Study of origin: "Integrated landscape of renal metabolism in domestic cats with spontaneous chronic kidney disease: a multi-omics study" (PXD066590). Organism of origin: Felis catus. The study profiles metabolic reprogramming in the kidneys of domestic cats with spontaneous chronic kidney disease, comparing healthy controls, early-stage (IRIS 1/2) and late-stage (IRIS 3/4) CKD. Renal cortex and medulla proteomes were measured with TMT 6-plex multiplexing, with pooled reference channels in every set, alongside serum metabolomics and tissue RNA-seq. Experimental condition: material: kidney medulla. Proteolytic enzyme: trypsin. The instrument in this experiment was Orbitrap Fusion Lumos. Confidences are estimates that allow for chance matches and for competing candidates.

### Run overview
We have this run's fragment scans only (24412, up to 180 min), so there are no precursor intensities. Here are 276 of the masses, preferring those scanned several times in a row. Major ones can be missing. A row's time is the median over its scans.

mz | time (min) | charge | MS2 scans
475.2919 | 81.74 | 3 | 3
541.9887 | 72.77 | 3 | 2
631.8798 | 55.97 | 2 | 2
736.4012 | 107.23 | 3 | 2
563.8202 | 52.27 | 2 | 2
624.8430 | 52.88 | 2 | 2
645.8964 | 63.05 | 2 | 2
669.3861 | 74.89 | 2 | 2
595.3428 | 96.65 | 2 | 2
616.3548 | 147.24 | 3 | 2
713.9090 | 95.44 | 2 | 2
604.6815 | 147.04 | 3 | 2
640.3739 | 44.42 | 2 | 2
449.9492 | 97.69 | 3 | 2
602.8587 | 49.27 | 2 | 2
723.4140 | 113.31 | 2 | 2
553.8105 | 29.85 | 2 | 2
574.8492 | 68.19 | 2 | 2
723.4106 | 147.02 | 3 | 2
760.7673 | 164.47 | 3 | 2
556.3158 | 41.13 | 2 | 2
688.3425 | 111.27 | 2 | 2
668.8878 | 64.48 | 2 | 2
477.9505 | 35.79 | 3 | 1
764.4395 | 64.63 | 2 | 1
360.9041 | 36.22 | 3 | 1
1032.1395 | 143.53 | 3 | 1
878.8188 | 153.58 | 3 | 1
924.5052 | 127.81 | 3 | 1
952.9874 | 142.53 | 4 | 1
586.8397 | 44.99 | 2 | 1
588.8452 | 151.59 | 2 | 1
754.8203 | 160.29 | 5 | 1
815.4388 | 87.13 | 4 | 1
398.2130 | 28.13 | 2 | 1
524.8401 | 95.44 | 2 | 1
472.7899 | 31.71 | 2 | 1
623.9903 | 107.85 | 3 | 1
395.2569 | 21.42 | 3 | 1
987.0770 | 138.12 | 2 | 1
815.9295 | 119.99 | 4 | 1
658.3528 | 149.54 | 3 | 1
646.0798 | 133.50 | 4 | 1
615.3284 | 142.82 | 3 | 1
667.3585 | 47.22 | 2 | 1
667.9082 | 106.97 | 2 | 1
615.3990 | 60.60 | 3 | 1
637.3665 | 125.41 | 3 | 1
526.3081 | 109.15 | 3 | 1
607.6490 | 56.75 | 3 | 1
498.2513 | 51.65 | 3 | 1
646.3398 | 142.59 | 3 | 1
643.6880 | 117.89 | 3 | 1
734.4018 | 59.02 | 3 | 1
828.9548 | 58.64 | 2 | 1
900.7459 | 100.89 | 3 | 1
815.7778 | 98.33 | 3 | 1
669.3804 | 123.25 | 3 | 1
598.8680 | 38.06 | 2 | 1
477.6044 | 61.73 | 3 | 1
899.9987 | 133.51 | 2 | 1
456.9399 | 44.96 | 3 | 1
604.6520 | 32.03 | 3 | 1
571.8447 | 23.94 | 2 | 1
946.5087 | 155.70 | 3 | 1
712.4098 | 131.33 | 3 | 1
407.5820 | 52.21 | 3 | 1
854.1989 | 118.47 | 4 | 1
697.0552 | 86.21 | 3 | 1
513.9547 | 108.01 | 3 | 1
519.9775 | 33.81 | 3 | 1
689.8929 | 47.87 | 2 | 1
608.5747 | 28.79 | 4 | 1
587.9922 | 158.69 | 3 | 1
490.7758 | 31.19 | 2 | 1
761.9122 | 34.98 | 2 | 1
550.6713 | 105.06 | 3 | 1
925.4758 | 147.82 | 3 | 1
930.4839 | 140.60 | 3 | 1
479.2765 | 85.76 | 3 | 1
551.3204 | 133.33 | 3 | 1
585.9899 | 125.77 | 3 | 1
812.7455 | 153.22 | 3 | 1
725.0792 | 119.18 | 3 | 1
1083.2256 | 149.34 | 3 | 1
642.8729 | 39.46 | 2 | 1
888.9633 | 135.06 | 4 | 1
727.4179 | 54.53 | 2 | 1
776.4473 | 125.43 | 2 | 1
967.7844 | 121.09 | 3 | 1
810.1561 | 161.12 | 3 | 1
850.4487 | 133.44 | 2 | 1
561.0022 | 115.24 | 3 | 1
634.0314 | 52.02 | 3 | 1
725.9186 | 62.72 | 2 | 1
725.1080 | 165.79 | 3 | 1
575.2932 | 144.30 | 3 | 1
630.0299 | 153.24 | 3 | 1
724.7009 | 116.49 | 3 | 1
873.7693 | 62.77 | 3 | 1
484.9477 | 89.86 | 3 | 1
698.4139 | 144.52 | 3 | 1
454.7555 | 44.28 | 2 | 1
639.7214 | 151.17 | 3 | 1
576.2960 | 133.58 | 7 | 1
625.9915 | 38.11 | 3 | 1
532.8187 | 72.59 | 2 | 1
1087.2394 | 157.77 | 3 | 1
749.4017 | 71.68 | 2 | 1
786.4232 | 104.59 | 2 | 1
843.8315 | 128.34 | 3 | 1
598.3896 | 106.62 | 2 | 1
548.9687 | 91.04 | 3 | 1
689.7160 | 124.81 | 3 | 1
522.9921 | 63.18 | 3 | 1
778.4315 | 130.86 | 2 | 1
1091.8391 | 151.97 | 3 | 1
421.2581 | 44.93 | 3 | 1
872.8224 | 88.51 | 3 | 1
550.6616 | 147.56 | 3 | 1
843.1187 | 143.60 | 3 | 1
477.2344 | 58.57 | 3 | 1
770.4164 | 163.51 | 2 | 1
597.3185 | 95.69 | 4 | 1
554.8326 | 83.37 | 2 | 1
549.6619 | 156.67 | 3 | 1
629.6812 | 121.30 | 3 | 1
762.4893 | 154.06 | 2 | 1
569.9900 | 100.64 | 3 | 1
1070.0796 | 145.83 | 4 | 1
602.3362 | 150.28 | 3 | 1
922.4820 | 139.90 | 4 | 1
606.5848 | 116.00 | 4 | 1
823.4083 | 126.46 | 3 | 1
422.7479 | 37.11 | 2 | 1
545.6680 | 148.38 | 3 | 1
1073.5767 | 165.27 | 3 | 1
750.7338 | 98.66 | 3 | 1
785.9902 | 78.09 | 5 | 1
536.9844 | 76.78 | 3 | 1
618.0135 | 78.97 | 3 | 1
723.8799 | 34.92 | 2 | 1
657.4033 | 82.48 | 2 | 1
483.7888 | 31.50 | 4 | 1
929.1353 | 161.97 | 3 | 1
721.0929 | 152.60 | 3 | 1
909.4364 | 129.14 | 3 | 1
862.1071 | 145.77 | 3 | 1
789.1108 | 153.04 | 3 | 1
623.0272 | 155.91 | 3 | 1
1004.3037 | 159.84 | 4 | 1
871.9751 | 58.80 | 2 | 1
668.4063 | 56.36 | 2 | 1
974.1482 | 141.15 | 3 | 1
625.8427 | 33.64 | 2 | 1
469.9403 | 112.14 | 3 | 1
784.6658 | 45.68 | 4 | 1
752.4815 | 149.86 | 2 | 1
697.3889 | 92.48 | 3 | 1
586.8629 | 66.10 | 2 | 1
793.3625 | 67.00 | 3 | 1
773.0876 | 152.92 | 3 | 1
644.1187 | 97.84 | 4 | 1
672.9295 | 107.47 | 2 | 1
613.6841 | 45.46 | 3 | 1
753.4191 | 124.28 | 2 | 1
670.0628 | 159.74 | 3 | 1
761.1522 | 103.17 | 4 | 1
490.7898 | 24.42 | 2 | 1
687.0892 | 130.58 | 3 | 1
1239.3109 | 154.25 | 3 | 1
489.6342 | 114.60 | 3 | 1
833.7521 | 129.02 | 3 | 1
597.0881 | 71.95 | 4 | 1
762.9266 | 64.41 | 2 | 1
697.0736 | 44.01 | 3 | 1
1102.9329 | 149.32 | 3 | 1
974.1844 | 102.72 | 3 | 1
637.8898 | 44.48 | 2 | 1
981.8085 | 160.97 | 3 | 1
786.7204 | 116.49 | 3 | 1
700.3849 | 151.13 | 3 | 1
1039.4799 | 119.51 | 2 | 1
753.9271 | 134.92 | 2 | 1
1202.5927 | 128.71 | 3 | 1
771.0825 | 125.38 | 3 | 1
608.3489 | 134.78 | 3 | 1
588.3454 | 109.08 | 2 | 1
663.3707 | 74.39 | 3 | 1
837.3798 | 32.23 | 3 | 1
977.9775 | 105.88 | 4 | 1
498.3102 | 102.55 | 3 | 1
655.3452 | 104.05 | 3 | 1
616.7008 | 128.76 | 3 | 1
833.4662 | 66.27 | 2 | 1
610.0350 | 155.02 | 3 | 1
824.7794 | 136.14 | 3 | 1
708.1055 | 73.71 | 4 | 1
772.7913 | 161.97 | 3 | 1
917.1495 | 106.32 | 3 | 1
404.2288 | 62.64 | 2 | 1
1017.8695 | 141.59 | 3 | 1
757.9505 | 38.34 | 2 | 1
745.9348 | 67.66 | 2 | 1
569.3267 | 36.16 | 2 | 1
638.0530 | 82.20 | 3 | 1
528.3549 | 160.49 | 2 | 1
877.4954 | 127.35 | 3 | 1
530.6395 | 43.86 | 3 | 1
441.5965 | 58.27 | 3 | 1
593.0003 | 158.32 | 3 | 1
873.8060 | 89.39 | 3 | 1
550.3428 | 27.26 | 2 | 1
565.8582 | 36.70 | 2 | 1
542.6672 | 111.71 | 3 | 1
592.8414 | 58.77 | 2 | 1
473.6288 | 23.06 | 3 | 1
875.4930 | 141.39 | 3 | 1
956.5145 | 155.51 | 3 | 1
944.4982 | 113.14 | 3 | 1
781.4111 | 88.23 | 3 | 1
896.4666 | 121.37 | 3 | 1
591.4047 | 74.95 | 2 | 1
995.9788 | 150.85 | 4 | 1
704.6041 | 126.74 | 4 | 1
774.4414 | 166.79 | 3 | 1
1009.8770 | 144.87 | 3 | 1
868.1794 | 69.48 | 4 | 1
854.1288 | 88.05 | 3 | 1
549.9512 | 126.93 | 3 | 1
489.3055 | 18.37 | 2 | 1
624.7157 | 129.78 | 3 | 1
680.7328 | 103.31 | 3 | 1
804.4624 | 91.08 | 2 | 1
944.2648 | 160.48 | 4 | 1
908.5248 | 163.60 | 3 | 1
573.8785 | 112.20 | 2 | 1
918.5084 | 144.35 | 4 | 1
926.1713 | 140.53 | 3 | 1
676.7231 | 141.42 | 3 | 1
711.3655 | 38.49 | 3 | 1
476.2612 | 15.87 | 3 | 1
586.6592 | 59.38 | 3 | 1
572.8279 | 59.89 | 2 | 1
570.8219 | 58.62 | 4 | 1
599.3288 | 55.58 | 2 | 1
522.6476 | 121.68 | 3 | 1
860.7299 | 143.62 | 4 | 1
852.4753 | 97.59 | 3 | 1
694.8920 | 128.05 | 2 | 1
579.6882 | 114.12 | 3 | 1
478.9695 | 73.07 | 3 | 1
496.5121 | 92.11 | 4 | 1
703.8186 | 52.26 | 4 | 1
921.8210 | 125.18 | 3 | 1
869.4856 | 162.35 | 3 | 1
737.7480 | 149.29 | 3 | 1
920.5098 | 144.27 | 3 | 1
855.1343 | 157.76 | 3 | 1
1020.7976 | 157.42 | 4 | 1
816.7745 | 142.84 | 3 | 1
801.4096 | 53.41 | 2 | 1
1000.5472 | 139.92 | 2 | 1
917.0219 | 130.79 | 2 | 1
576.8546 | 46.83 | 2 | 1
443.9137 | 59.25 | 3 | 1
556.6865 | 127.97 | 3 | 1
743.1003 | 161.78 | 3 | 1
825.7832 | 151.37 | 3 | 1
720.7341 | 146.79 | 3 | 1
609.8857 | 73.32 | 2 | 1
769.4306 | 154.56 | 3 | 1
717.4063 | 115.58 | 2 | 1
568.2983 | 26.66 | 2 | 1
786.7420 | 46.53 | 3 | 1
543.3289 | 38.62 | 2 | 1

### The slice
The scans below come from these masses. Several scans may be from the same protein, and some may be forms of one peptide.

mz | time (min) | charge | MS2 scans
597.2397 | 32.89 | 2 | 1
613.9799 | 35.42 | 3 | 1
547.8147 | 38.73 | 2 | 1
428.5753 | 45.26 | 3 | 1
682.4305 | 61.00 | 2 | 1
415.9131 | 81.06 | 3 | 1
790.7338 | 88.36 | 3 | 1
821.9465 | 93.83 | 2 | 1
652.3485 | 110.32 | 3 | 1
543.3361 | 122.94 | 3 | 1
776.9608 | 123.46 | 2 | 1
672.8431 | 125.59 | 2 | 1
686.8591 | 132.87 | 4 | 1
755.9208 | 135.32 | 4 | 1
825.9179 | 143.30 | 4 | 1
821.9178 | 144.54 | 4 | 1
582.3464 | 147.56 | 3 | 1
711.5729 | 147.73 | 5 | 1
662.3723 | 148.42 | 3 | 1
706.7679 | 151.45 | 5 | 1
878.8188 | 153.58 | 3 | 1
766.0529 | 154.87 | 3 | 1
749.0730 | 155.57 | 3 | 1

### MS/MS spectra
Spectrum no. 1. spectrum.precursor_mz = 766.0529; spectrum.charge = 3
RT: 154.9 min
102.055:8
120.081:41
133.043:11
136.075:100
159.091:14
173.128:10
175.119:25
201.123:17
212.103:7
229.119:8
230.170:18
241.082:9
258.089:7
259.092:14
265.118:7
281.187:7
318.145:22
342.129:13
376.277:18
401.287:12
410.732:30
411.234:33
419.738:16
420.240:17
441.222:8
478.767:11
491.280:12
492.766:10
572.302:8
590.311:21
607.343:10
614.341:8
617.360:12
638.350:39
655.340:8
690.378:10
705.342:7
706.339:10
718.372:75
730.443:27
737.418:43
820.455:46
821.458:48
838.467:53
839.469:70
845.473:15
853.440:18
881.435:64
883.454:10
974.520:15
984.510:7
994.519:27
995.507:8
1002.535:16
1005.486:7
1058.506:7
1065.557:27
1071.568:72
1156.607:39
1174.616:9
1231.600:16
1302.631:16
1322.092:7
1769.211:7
Marked peaks: y1 +R 175.12; y3 +LL 401.29; y5 +SE 617.36; y6 +I 730.44; y7 +D 845.47; y8 +E 974.52; y9 +P 1071.57; y10 +C(cam) 1231.60; y11 +A 1302.63; b3 +(tmt)-SWS 590.31; b4 +Q 718.37; b5 +Y 881.44; b6 +L 994.52; b7 +A 1065.56; b3-H2O 572.30; a4 690.38; a5 853.44; int PED 342.13; E immonium 102.06; C(cam) immonium 133.04; Y immonium 136.08; W immonium 159.09; intact tag 230.17
Top hit: (tmt)-SWSQYLAC(cam)PEDISELLR, 0.99

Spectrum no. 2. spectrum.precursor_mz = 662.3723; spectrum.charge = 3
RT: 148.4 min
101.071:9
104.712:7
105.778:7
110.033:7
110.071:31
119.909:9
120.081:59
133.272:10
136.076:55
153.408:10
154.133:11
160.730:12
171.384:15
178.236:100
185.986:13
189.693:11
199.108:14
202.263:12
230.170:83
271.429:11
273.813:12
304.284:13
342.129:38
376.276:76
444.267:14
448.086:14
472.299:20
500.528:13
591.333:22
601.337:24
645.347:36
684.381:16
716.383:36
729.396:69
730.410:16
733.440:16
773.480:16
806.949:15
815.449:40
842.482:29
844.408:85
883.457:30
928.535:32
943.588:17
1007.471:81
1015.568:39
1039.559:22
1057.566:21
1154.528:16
Marked peaks: y5 645.35; y6 +A 716.38; y7 +V 815.45; y8 +L 928.54; y9 +S 1015.57; b2 +(tmt)-LE 472.30; b3 +E 601.34; b4 +Q 729.40; b5 +L 842.48; b7 +QS 1057.57; b7-H2O 1039.56; Q immonium 101.07; H immonium 110.07; F immonium 120.08; intact tag 230.17
Top hit: (tmt)-LEEQLQSLVAFVHSR, 0.99

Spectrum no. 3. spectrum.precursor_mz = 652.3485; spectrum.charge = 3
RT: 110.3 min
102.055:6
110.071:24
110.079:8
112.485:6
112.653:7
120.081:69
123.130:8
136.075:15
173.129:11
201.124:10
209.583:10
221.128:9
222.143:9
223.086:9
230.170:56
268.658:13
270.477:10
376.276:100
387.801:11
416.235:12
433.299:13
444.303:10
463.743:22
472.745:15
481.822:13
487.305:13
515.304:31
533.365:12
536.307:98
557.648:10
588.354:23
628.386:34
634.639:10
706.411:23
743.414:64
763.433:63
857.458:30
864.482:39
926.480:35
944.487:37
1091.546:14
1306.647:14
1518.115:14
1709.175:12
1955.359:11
Marked peaks: y1 +K(tmt) 376.28; y2 +C(cam) 536.31; y2++ 268.66; y4 +GI 706.41; y5 +G 763.43; y6 +T 864.48; b2 +(tmt)-GE 416.24; b3 +V 515.30; b4 +L 628.39; b5 +D 743.41; b6 +N 857.46; b7 +S 944.49; b11 1306.65; b7-H2O 926.48; a3 487.31; E immonium 102.06; F immonium 120.08; intact tag 230.17
Top hit: (tmt)-GEVLDNSFTGGIC(cam)K(tmt), 0.99

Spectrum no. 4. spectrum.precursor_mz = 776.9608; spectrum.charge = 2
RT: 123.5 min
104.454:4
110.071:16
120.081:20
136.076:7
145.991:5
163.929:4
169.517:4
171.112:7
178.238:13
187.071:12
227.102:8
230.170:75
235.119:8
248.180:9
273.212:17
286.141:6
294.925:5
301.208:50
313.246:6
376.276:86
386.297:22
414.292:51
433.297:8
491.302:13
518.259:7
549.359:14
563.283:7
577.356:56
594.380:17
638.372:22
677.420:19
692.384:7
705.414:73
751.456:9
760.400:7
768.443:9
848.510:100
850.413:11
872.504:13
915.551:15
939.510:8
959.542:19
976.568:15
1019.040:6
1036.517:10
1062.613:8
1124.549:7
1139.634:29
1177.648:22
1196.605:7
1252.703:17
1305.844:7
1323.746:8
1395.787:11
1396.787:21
Marked peaks: y1 +K(tmt) 376.28; y2 +D 491.30; y3 +F 638.37; y4 +L 751.46; y5 +P 848.51; y6 +Q 976.57; y7 +Y 1139.63; b1 +(tmt)-A 301.21; b2 +L 414.29; b3 +Y 577.36; b4 +Q 705.41; b6 +PL 915.55; b7 +F 1062.61; b8 +D 1177.65; y6-NH3 959.54; a1 273.21; a2 386.30; a3 549.36; a4 677.42; prec-NH3++ 768.44; F immonium 120.08; Y immonium 136.08; intact tag 230.17
Top hit: (tmt)-ALYQPLFDK(tmt), 0.99

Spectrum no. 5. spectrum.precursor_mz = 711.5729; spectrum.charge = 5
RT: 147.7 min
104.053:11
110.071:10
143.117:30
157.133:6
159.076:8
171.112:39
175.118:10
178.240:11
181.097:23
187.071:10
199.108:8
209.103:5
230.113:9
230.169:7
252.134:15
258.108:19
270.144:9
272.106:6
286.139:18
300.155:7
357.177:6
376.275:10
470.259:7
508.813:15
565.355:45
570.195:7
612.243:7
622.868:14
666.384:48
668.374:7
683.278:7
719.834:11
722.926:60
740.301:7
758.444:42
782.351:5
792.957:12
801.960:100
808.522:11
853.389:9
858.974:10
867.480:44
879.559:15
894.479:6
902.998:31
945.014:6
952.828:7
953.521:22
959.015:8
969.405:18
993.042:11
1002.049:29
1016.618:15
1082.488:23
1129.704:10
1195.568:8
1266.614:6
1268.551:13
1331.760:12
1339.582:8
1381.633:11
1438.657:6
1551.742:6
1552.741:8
Marked peaks: y1 +R 175.12; y4 +YK(tmt)L 808.52; y5 +A 879.56; y6 +H 1016.62; y6++ 508.81; y7 +L 1129.70; y7++ 565.36; y8++ +D 622.87; y9 +S 1331.76; y9++ 666.38; y10++ +L 722.93; y11++ +A 758.44; y12++ +S 801.96; y13++ +M 867.48; y14++ +A 903.00; y15++ +T 953.52; y16++ +P 1002.05; y16+++ 668.37; b2 +VA 171.11; b3 +D 286.14; b4 +A 357.18; b5 +L 470.26; b14 1438.66; b14++ 719.83; b15 +L 1551.74; y12-H2O++ 792.96; y13-NH3++ 858.97; y14-NH3++ 894.48; y15-NH3++ 945.01; y16-H2O++ 993.04; a2 143.12; int SA 159.08; int PT-H2O 181.10; int AD 187.07; int PT 199.11; int AH 209.10; int TQ 230.11; int PTA-H2O 252.13; int ADA 258.11; int PTA 270.14; int DAL 300.16; M immonium 104.05; H immonium 110.07; intact tag 230.17; b15 isotope 1552.74
Top hit: VADALTQAVAHMDDLPTAMSALSDLHAYK(tmt)LR, 0.99

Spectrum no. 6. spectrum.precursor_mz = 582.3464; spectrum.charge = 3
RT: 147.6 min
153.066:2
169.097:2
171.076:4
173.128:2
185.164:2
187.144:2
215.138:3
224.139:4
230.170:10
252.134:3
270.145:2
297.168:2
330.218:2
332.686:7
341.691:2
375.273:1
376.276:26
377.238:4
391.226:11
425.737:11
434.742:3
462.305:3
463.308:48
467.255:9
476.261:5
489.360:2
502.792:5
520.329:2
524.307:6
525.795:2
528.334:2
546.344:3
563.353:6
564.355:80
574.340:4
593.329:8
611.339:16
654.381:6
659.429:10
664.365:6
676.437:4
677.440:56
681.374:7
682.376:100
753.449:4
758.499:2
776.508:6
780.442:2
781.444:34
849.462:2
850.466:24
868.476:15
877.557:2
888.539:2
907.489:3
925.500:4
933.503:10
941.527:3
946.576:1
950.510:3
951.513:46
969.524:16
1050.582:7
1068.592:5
Marked peaks: y1 +K(tmt) 376.28; y2 +S 463.31; y3 +T 564.36; y4 +L 677.44; y5 +V 776.51; y6 +T 877.56; b1 +(tmt)-F 377.24; b2 +F 524.31; b3 +S 611.34; b4 +A 682.38; b5 +V 781.44; b6 +S 868.48; b7 +T 969.52; b8 +V 1068.59; y3-H2O 546.34; y4-H2O 659.43; y4-H2O++ 330.22; y5-H2O 758.50; y7-H2O 946.58; b3-H2O 593.33; b4-H2O 664.37; b6-H2O 850.47; b7-H2O 951.51; b8-H2O 1050.58; a4 654.38; a5 753.45; a7 941.53; int LT-CO 187.14; int LT 215.14; intact tag 230.17
Top hit: (tmt)-FFSAVSTVLTSK(tmt), 0.99

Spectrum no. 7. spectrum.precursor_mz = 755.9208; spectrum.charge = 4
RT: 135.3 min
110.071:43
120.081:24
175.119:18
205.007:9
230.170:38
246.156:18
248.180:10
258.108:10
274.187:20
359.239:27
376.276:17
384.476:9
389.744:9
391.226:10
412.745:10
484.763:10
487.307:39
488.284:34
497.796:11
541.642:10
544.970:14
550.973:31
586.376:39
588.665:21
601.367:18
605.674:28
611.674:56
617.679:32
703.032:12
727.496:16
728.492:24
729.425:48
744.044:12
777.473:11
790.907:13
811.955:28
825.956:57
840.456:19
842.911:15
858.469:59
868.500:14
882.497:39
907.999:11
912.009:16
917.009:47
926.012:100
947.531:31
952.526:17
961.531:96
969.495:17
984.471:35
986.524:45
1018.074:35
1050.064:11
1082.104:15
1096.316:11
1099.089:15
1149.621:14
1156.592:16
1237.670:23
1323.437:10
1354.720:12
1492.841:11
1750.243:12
Marked peaks: y1 +R 175.12; y2 +A 246.16; y3 +L 359.24; y4 +E 488.28; y5 +L 601.37; y6 +Q 729.43; y7 +E 858.47; y8 +Q 986.52; y19++ 1099.09; y20++ +T 1149.62; b3 +(tmt)-SGL 487.31; b4 +V 586.38; b6++ +HT 412.75; b8++ +VA 497.80; b13++ 825.96; b13+++ 550.97; b14++ +L 882.50; b14+++ 588.67; b15++ +S 926.01; b15+++ 617.68; b16++ +A 961.53; b17++ +L 1018.07; b18++ +Q 1082.10; y7-H2O 840.46; y8-NH3 969.50; y8-H2O++ 484.76; b15-H2O++ 917.01; b16-H2O++ 952.53; int QE 258.11; H immonium 110.07; intact tag 230.17
Top hit: (tmt)-SGLVHTVALREEELSALQEQLELAR, 0.99

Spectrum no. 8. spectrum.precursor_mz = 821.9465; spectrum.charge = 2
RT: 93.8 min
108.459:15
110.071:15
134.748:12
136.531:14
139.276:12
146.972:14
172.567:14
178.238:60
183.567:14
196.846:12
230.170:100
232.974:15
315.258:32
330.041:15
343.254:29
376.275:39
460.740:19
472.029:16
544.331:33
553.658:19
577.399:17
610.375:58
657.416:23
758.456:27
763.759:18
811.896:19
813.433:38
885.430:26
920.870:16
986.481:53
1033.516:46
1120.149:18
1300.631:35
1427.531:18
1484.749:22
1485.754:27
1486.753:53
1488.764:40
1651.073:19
Marked peaks: y1 +K(tmt) 376.28; y3 +SF 610.38; y5 +C(cam)D 885.43; y6 +T 986.48; y9 +SNI 1300.63; b1 +(tmt)-I 343.25; b3 +SN 544.33; b4 +I 657.42; b5 +T 758.46; b7 +C(cam)D 1033.52; a1 315.26; prec-NH3++ 813.43; intact tag 230.17
Top hit: (tmt)-ISNITC(cam)DSFK(tmt), 0.99

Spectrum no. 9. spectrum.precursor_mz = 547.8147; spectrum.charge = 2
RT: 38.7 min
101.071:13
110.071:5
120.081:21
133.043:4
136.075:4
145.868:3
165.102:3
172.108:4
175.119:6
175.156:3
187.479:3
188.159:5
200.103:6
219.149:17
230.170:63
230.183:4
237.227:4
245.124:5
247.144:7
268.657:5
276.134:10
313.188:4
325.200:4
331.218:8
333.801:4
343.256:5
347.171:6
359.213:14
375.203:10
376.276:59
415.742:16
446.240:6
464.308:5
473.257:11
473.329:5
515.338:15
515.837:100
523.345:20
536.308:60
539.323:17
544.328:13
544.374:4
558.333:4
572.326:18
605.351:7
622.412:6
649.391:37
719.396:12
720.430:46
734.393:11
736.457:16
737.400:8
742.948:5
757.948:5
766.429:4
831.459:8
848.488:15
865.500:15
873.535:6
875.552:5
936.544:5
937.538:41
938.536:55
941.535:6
Marked peaks: y1 +K(tmt) 376.28; y2 +C(cam) 536.31; y3 +L 649.39; y4 +A 720.43; y5 +Q 848.49; b2 +VF 247.14; b3 +Q 375.20; b4 +A 446.24; y5-NH3 831.46; a2 219.15; int QAL 313.19; int FQA 347.17; Q immonium 101.07; F immonium 120.08; C(cam) immonium 133.04; intact tag 230.17
Top hit: VFQALC(cam)K(tmt), 0.98

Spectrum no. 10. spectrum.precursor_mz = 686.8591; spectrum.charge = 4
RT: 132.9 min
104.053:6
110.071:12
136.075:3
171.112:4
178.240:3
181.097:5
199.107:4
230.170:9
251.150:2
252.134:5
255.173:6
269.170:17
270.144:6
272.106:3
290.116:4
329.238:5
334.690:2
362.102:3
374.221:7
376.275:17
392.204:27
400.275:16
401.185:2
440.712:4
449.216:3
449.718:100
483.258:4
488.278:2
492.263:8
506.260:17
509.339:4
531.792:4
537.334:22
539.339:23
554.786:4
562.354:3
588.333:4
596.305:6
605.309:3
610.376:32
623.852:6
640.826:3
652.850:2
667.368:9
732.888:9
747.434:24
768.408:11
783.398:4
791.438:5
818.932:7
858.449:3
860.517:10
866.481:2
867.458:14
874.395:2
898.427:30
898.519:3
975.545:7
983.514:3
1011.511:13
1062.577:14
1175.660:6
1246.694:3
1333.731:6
Marked peaks: y1 +K(tmt) 376.28; y2 +Y 539.34; y3 +A 610.38; y4 +H 747.43; y4++ 374.22; y5 +L 860.52; y6 +D 975.55; y6++ 488.28; y7 +S 1062.58; y7++ 531.79; y8 +L 1175.66; y8++ 588.33; y9 +A 1246.69; y9++ 623.85; y10 +S 1333.73; y10++ 667.37; y11++ +M 732.89; y12++ +A 768.41; y13++ +T 818.93; y14++ +P 867.46; b1 +(tmt)-V 329.24; b2 +A 400.28; b3 +H 537.33; b3++ 269.17; b4++ +M 334.69; b5 +D 783.40; b5++ 392.20; b6 +D 898.43; b6++ 449.72; b7 +L 1011.51; b7++ 506.26; b8++ +P 554.79; b9++ +T 605.31; b10++ +A 640.83; y14-H2O++ 858.45; b6-H2O++ 440.71; b9-H2O++ 596.31; a3 509.34; a7 983.51; int PT-CO 171.11; int PT-H2O 181.10; int PT 199.11; int LH 251.15; int PTA-H2O 252.13; int PTA 270.14; int AMS-H2O 272.11; int AMS 290.12; int MDD 362.10; int PTAM 401.19; M immonium 104.05; H immonium 110.07; Y immonium 136.08; intact tag 230.17
Top hit: (tmt)-VAHMDDLPTAMSALSDLHAYK(tmt), 0.99

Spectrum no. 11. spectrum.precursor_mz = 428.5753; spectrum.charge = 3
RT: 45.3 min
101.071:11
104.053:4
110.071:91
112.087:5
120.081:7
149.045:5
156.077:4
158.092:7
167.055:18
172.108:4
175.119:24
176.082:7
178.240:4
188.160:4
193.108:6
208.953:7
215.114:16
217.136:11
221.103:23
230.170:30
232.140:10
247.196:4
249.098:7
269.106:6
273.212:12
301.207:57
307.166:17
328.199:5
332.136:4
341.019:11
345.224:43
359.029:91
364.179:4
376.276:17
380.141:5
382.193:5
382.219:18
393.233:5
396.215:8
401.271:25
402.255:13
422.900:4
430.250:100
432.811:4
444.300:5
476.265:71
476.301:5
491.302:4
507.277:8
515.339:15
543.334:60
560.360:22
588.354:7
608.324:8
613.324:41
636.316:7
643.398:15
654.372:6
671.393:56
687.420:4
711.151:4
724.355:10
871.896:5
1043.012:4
Marked peaks: y1 +R 175.12; y2 +G 232.14; y3 +L 345.22; y4 +M 476.27; y5 +H 613.32; y5++ 307.17; b1 +(tmt)-A 301.21; b2 +E 430.25; b3 +L 543.33; b4 +Q 671.39; y1-NH3 158.09; y2-NH3 215.11; y3-NH3 328.20; y6-NH3 724.36; b4-NH3 654.37; b5-NH3++ 396.22; a1 273.21; a2 402.26; a3 515.34; a4 643.40; prec-NH3+++ 422.90; int HM 269.11; int HML 382.19; Q immonium 101.07; M immonium 104.05; H immonium 110.07; R-NH3 immonium 112.09; intact tag 230.17
Top hit: (tmt)-AELQHMLGR, 0.99

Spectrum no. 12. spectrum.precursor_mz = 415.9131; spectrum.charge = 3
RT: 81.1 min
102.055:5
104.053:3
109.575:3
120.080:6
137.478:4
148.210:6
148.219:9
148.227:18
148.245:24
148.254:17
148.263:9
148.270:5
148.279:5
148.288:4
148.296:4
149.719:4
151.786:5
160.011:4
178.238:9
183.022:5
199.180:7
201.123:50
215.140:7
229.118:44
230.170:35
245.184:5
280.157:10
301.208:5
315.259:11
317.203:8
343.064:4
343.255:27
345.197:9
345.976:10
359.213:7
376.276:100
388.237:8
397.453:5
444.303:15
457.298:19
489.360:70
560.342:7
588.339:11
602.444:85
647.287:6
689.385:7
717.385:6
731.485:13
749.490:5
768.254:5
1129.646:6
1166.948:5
Marked peaks: nothing assigned
Top hit: no reliable match

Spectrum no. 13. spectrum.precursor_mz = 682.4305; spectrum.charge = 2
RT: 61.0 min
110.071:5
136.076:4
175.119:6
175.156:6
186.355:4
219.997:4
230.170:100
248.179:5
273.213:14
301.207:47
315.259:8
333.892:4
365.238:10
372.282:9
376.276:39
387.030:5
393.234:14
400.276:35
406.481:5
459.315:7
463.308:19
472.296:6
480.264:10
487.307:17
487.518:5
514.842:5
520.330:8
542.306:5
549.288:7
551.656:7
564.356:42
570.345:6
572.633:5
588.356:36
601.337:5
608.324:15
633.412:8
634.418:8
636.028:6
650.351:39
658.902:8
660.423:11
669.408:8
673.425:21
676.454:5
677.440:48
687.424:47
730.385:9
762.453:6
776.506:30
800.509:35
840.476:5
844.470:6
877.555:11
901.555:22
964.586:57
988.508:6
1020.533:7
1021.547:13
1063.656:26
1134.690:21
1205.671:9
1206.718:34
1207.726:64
Relative to scan 6, this peptide measures about 381.17 Da lighter. The peaks in common include that scan's y1, y2, y3, y4, y5 and y6. Moved by the same mass: that scan's b4 to 301.21 (b1 here), b5 to 400.28 (b2 here), b6 to 487.31 (b3 here), b7 to 588.36 (b4 here), b8 to 687.42 (b5 here).
Marked peaks: y1 +K(tmt) 376.28; y2 +S 463.31; y3 +T 564.36; y4 +L 677.44; y5 +V 776.51; y6 +T 877.56; y7 +S 964.59; y8 +V 1063.66; b1 +(tmt)-A 301.21; b2 +V 400.28; b3 +S 487.31; b4 +T 588.36; b5 +V 687.42; b6 +L 800.51; b7 +T 901.56; b4-H2O 570.35; b5-H2O 669.41; a1 273.21; a2 372.28; a3 459.32; prec-H2O++ 673.43; intact tag 230.17
Top hit: (tmt)-AVSTVLTSK(tmt), 0.99

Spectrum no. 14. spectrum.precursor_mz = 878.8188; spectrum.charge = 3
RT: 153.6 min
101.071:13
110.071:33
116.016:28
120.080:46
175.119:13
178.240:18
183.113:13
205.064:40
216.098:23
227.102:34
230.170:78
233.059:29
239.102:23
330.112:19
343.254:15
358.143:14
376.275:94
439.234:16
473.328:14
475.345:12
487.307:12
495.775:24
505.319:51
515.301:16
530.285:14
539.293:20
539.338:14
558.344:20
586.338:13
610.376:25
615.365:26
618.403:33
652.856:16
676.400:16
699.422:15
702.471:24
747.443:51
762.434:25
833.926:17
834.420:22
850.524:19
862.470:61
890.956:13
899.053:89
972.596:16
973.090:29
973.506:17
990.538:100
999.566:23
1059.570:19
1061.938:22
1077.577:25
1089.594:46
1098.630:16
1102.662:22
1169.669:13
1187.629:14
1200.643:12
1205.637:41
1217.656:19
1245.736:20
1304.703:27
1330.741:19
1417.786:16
Marked peaks: y1 +K(tmt) 376.28; y2 +E 505.32; y3 +L 618.40; y4 +E 747.44; y5 +D 862.47; y7 +VQ 1089.59; y8 +Q 1217.66; y9 +L 1330.74; b1 +(tmt)-I 343.25; b3 +SQ 558.34; b4 +G 615.37; b5 +F 762.43; b7 +DI 990.54; b8 +S 1077.58; b9 +Q 1205.64; b10 +V 1304.70; b11 +L 1417.79; y2-H2O 487.31; b8-H2O 1059.57; b9-H2O 1187.63; int SQ 216.10; Q immonium 101.07; F immonium 120.08; intact tag 230.17
Top hit: (tmt)-ISQGFDISQVLQVQDELEK(tmt), 0.99
Probably mixed in: (tmt)-VADALTQAVAHMDDLPTAMSALSDLHAYK(tmt), 4+, precursor 879.21. Ions: b3 515.30; y2 539.34; b4 586.34; y3 610.38; b5 699.42; b8 999.57; b9 1098.63; b10 1169.67

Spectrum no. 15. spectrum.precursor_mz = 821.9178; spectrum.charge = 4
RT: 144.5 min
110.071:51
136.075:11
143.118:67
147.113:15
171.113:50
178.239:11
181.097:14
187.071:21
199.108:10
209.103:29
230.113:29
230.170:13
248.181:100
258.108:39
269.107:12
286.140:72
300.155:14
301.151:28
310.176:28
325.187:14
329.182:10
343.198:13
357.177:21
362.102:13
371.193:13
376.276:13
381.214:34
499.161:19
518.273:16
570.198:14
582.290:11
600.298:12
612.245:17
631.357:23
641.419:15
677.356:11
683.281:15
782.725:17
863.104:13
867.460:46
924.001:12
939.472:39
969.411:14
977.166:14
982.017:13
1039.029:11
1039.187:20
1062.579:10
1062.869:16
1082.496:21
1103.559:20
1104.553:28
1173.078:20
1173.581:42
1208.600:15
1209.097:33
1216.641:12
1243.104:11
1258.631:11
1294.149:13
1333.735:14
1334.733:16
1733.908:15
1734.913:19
Relative to scan 5, the neutral mass is about 269.19 Da lighter. The peaks in common include scan 5's b2, b3 and b4. Shifted by that mass, divided by the ion's charge: scan 5's y9 to 1062.58 (y7 here), y16++ to 867.46 (y14++ here).
Marked peaks: y1 +K(tmt) 376.28; y7 1062.58; y10 +SAL 1333.74; y14 1733.91; y14++ 867.46; y15++ +L 924.00; y17++ +DD 1039.03; y18++ +M 1104.55; y19++ +H 1173.08; b2 +VA 171.11; b3 +D 286.14; b4 +A 357.18; b12 1208.60; a2 143.12; a4 329.18; int ADA 258.11; int DAL 300.16; int TQA 301.15; int LTQ-H2O 325.19; int LTQ 343.20; int MDD 362.10; int ADAL 371.19; int HMDD 499.16; H immonium 110.07; Y immonium 136.08; intact tag 230.17; y19++ isotope 1173.58; y10 isotope 1334.73; y14 isotope 1734.91
Top hit: VADALTQAVAHMDDLPTAMSALSDLHAYK(tmt), 0.90

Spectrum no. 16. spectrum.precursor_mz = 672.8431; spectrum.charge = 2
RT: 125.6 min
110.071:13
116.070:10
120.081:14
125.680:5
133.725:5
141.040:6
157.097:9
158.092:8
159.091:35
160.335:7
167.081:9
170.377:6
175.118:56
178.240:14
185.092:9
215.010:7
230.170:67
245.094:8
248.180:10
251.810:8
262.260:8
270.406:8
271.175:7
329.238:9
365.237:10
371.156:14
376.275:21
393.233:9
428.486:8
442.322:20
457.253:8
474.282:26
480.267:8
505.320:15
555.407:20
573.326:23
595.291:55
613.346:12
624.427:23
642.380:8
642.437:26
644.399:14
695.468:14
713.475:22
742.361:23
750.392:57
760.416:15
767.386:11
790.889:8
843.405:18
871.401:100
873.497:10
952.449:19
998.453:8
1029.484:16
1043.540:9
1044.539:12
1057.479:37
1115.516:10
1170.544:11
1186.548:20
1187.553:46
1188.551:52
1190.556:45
Marked peaks: y1 +R 175.12; y3 +WL 474.28; y5 +FE 750.39; y7 +SD 952.45; b1 +(tmt)-Y 393.23; b2 +S 480.27; b3 +D 595.29; b4 +F 742.36; b5 +E 871.40; b6 +W 1057.48; y1-NH3 158.09; y2-NH3 271.18; y3-NH3 457.25; a1 365.24; a5 843.41; a6 1029.48; F immonium 120.08; W immonium 159.09; intact tag 230.17
Top hit: (tmt)-YSDFEWLR, 0.99

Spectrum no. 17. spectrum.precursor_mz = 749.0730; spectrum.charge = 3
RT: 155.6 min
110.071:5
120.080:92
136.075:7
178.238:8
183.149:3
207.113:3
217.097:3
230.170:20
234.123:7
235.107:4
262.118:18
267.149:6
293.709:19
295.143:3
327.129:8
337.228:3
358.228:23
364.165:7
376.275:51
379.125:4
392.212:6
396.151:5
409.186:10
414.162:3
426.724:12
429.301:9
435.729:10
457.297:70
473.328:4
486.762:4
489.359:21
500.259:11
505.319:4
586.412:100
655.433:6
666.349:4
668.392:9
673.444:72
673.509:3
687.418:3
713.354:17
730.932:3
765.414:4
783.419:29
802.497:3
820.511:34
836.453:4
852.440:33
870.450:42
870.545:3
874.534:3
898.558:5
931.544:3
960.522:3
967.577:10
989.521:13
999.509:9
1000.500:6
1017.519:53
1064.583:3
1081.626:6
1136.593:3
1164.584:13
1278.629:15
Marked peaks: y1 +K(tmt) 376.28; y2 +L 489.36; y3 +P 586.41; y3++ 293.71; y4 +S 673.44; y4++ 337.23; y5 +F 820.51; y6 +F 967.58; y7 +N 1081.63; b1 +(tmt)-Q 358.23; b2 +V 457.30; b4 +PN 668.39; b5 +D 783.42; b6 +S 870.45; b7 +F 1017.52; b8 +F 1164.58; b9 +N 1278.63; y4-H2O 655.43; y5-H2O 802.50; b5-H2O 765.41; b6-H2O 852.44; b7-H2O 999.51; b7-NH3 1000.50; a2 429.30; a7 989.52; a8 1136.59; int SF-CO 207.11; int SF-H2O 217.10; int FN-CO 234.12; int SF 235.11; int FN 262.12; int FF-CO 267.15; int FF 295.14; int PND 327.13; int FFN 409.19; int PNDS 414.16; F immonium 120.08; intact tag 230.17
Top hit: (tmt)-QVPNDSFFNFFSPLK(tmt), 0.99

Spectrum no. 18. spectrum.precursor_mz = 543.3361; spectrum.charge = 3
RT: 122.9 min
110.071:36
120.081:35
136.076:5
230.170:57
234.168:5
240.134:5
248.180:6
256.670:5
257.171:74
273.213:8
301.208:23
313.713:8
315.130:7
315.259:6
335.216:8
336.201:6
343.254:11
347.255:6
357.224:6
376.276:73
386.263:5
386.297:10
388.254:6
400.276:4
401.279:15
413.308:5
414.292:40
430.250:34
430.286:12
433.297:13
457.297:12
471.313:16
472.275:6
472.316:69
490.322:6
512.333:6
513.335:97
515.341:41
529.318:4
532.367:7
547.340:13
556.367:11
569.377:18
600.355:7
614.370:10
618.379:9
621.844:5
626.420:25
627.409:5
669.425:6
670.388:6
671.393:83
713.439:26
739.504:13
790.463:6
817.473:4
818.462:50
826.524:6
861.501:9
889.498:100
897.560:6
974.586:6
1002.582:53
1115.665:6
Marked peaks: y1 +K(tmt) 376.28; y2 +H 513.34; y2++ 257.17; y3 +I 626.42; y3++ 313.71; y4 +L 739.50; b1 +(tmt)-L 343.25; b2 +N 457.30; b3 +V 556.37; b4 +D 671.39; b5 +F 818.46; b6 +A 889.50; b7 +L 1002.58; b8 +I 1115.67; a1 315.26; a5 790.46; a6 861.50; a7 974.59; H immonium 110.07; F immonium 120.08; intact tag 230.17
Top hit: (tmt)-LNVDFALIHK(tmt), 0.99

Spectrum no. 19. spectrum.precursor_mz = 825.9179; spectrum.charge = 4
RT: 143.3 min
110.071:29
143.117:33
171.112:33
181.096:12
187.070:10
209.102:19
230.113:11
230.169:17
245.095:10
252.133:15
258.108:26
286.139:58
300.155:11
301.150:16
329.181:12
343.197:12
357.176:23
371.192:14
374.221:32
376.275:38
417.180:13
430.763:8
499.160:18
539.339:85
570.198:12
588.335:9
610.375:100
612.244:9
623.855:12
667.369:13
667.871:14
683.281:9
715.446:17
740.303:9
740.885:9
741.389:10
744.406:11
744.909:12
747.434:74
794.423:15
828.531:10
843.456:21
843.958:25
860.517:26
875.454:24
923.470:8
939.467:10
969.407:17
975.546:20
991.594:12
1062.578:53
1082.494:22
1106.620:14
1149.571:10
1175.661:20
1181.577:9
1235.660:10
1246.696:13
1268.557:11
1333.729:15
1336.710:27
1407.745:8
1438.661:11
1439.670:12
Compared with scan 15, the neutral mass is about 16.00 Da heavier. Shared peaks include that scan's b2, b3, b4, y1, y7 and y10. Shifted by that mass, divided by the ion's charge: scan 15's y14++ to 875.45.
Marked peaks: y1 +K(tmt) 376.28; y2 +Y 539.34; y3 +A 610.38; y4 +H 747.43; y4++ 374.22; y5 +L 860.52; y5++ 430.76; y6 +D 975.55; y7 +S 1062.58; y8 +L 1175.66; y8++ 588.34; y9 +A 1246.70; y9++ 623.86; y10 +S 1333.73; y10++ 667.37; y11++ +M(ox) 740.89; y14++ +PTA 875.45; b2 +VA 171.11; b3 +D 286.14; b4 +A 357.18; b14 1438.66; y14-CH4SO++ 843.46; a2 143.12; a4 329.18; int AD 187.07; int AH 209.10; int TQ 230.11; int ADA 258.11; int DAL 300.16; int TQA 301.15; int LTQ 343.20; int ADAL 371.19; int PTAM(ox) 417.18; int HMDD 499.16; H immonium 110.07; intact tag 230.17; y10++ isotope 667.87; y11++ isotope 741.39; y14-CH4SO++ isotope 843.96; b14 isotope 1439.67
Top hit: VADALTQAVAHMDDLPTAM(ox)SALSDLHAYK(tmt), 0.98

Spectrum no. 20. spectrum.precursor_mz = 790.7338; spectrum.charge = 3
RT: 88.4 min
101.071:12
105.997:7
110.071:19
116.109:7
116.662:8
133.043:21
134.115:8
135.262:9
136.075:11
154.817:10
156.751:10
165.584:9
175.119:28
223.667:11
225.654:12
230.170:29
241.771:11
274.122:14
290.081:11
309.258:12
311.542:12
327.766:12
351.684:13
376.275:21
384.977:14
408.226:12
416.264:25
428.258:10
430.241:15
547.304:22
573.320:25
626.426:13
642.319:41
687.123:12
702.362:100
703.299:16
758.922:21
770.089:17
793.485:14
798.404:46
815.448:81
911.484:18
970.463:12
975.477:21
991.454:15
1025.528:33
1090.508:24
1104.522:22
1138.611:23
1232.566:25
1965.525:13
Marked peaks: y1 +R 175.12; y3 +IQ 416.26; y4 +M 547.30; y6 +NH 798.40; y7 +I 911.48; y8 +N 1025.53; y9 +L 1138.61; b3 +(tmt)-SQQ 573.32; b4 +E 702.36; b5 +I 815.45; b6 +C(cam) 975.48; b7 +E 1104.52; b8 +Q 1232.57; int IC(cam) 274.12; int C(cam)E 290.08; Q immonium 101.07; H immonium 110.07; C(cam) immonium 133.04; intact tag 230.17
Top hit: (tmt)-SQQEIC(cam)EQLNINHMIQR, 0.99

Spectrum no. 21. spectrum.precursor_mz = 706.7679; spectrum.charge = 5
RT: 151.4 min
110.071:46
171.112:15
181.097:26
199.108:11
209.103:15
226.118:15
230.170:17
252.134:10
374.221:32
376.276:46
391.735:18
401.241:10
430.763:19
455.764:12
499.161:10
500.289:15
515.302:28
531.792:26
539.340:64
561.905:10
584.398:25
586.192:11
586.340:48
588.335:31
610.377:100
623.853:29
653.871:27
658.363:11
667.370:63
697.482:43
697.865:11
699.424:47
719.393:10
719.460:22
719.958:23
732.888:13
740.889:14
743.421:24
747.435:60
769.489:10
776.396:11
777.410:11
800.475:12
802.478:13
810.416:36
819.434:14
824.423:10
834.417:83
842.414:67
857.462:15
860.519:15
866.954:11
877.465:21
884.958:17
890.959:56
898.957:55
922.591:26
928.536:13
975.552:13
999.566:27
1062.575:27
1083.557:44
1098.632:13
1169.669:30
Against scan 19, the neutral mass is about 229.16 Da heavier. Recurring here: that scan's y5, y5++, y6, y7, y8++, y9++, y10++ and y11++. Moved by the same mass: scan 19's b3 to 515.30, b4 to 586.34.
Marked peaks: y1 +K(tmt) 376.28; y2 +Y 539.34; y3 +A 610.38; y4 +H 747.44; y4++ 374.22; y5 +L 860.52; y5++ 430.76; y6 +D 975.55; y7 +S 1062.58; y7++ 531.79; y8++ +L 588.34; y9++ +A 623.85; y10++ +S 667.37; y11++ +M(ox) 740.89; b3 +(tmt)-VAD 515.30; b4 +A 586.34; b5 +L 699.42; b6 +T 800.48; b7 +Q 928.54; b8 +A 999.57; b9 +V 1098.63; b10 +A 1169.67; b11++ +H 653.87; b12++ +M 719.39; b14++ +DD 834.42; b15++ +L 890.96; y10-H2O++ 658.36; int AV 171.11; int PT-H2O 181.10; int PT 199.11; int AH 209.10; int HMDD 499.16; H immonium 110.07; intact tag 230.17
Top hit: (tmt)-VADALTQAVAHMDDLPTAM(ox)SALSDLHAYK(tmt), 0.65; (tmt)-VADALTQAVAHM(ox)DDLPTAMSALSDLHAYK(tmt), 0.35
These differ only in where the modification sits.

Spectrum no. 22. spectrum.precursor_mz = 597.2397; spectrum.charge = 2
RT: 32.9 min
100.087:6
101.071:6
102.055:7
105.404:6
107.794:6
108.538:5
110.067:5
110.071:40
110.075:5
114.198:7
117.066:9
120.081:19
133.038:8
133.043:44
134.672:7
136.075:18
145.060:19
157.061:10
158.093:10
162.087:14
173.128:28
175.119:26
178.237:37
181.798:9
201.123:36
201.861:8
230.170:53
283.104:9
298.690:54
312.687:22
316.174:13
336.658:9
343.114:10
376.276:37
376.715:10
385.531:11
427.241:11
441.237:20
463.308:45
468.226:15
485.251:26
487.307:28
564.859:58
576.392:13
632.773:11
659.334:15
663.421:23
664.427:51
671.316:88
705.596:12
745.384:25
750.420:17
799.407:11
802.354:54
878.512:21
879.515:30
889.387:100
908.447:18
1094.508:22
Marked peaks: nothing assigned
Top hit: unknown

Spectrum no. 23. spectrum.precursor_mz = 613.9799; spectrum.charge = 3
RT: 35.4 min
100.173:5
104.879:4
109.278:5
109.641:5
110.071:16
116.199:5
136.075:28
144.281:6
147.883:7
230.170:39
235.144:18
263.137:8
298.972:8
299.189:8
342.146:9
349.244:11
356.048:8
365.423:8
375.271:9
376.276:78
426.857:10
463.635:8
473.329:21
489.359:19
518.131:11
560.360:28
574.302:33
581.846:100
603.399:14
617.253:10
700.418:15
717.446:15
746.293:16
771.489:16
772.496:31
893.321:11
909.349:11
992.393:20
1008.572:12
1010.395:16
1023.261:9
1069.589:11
Marked peaks: y1 +K(tmt) 376.28; y2 +L 489.36; y3 +N 603.40; y4 +N 717.45; b2 +VY 263.14; b5 +C(cam)GH 617.25; b6 +E 746.29; b7 +Y 909.35; b8 +T 1010.40; y4-NH3 700.42; b8-H2O 992.39; a2 235.14; H immonium 110.07; Y immonium 136.08; intact tag 230.17
Top hit: VYC(cam)GHEYTINNLK(tmt), 0.99

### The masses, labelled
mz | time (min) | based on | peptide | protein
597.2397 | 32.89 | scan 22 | unknown | -
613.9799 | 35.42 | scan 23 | VYC(cam)GHEYTINNLK(tmt) | IGFALS
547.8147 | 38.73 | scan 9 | VFQALC(cam)K(tmt) | SLC12A1
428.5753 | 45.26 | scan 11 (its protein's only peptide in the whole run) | (tmt)-AELQHMLGR | SMPD2 (rests on one peptide)
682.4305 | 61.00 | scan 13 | (tmt)-AVSTVLTSK(tmt) | HBA (or a close relative)
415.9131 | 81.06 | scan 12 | unknown | -
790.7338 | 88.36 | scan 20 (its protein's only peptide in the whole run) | (tmt)-SQQEIC(cam)EQLNINHMIQR | UBE4A (rests on one peptide)
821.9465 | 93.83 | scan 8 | (tmt)-ISNITC(cam)DSFK(tmt) | PHYHIPL
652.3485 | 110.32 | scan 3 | (tmt)-GEVLDNSFTGGIC(cam)K(tmt) | Complement component C6 (A0ABI7YTL9)
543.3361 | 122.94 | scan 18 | (tmt)-LNVDFALIHK(tmt) | a variant or close relative of PRPS2
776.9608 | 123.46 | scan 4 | (tmt)-ALYQPLFDK(tmt) | NAP1L4
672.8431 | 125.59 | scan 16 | (tmt)-YSDFEWLR | SNX3
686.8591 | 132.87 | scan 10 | (tmt)-VAHMDDLPTAMSALSDLHAYK(tmt) | HBA (or a close relative)
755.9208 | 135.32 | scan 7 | (tmt)-SGLVHTVALREEELSALQEQLELAR | HIP1
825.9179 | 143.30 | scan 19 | VADALTQAVAHMDDLPTAM(ox)SALSDLHAYK(tmt) | HBA (or a close relative)
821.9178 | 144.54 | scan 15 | VADALTQAVAHMDDLPTAMSALSDLHAYK(tmt) | HBA (or a close relative)
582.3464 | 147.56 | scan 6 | (tmt)-FFSAVSTVLTSK(tmt) | HBA (or a close relative)
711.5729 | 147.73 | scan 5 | VADALTQAVAHMDDLPTAMSALSDLHAYK(tmt)LR | HBA (or a close relative)
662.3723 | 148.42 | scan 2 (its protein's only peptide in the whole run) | (tmt)-LEEQLQSLVAFVHSR | PMVK (rests on one peptide)
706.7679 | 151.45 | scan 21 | (tmt)-VADALTQAVAHMDDLPTAM(ox)SALSDLHAYK(tmt) (site uncertain) | HBA (or a close relative)
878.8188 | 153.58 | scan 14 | (tmt)-ISQGFDISQVLQVQDELEK(tmt) | SLC12A1
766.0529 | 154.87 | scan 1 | (tmt)-SWSQYLAC(cam)PEDISELLR | HIP1
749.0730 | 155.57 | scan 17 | (tmt)-QVPNDSFFNFFSPLK(tmt) | NAP1L4

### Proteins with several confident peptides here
- Scans 1 and 7: 2 peptides of Huntingtin interacting protein 1 (HIP1, A0ABI7WAI4). These scans cover residues 578-602 and 674-690 of its 1036 residues.
- Scans 4 and 17: 2 peptides of Nucleosome assembly protein 1 like 4 (NAP1L4, A0ABI7W9H2). These scans cover residues 97-105 and 283-297 of its 415 residues.
- Scans 5, 6, 10, 13, 15, 19 and 21: 5 peptides of Hemoglobin subunit alpha (HBA, P07405). These scans cover residues 62-92 and 128-139 of its 141 residues.
- Scans 9 and 14: 2 peptides of Solute carrier family 12 member 1 (SLC12A1, A0ABI7XXG8). These scans cover residues 551-557 and 848-866 of its 1132 residues.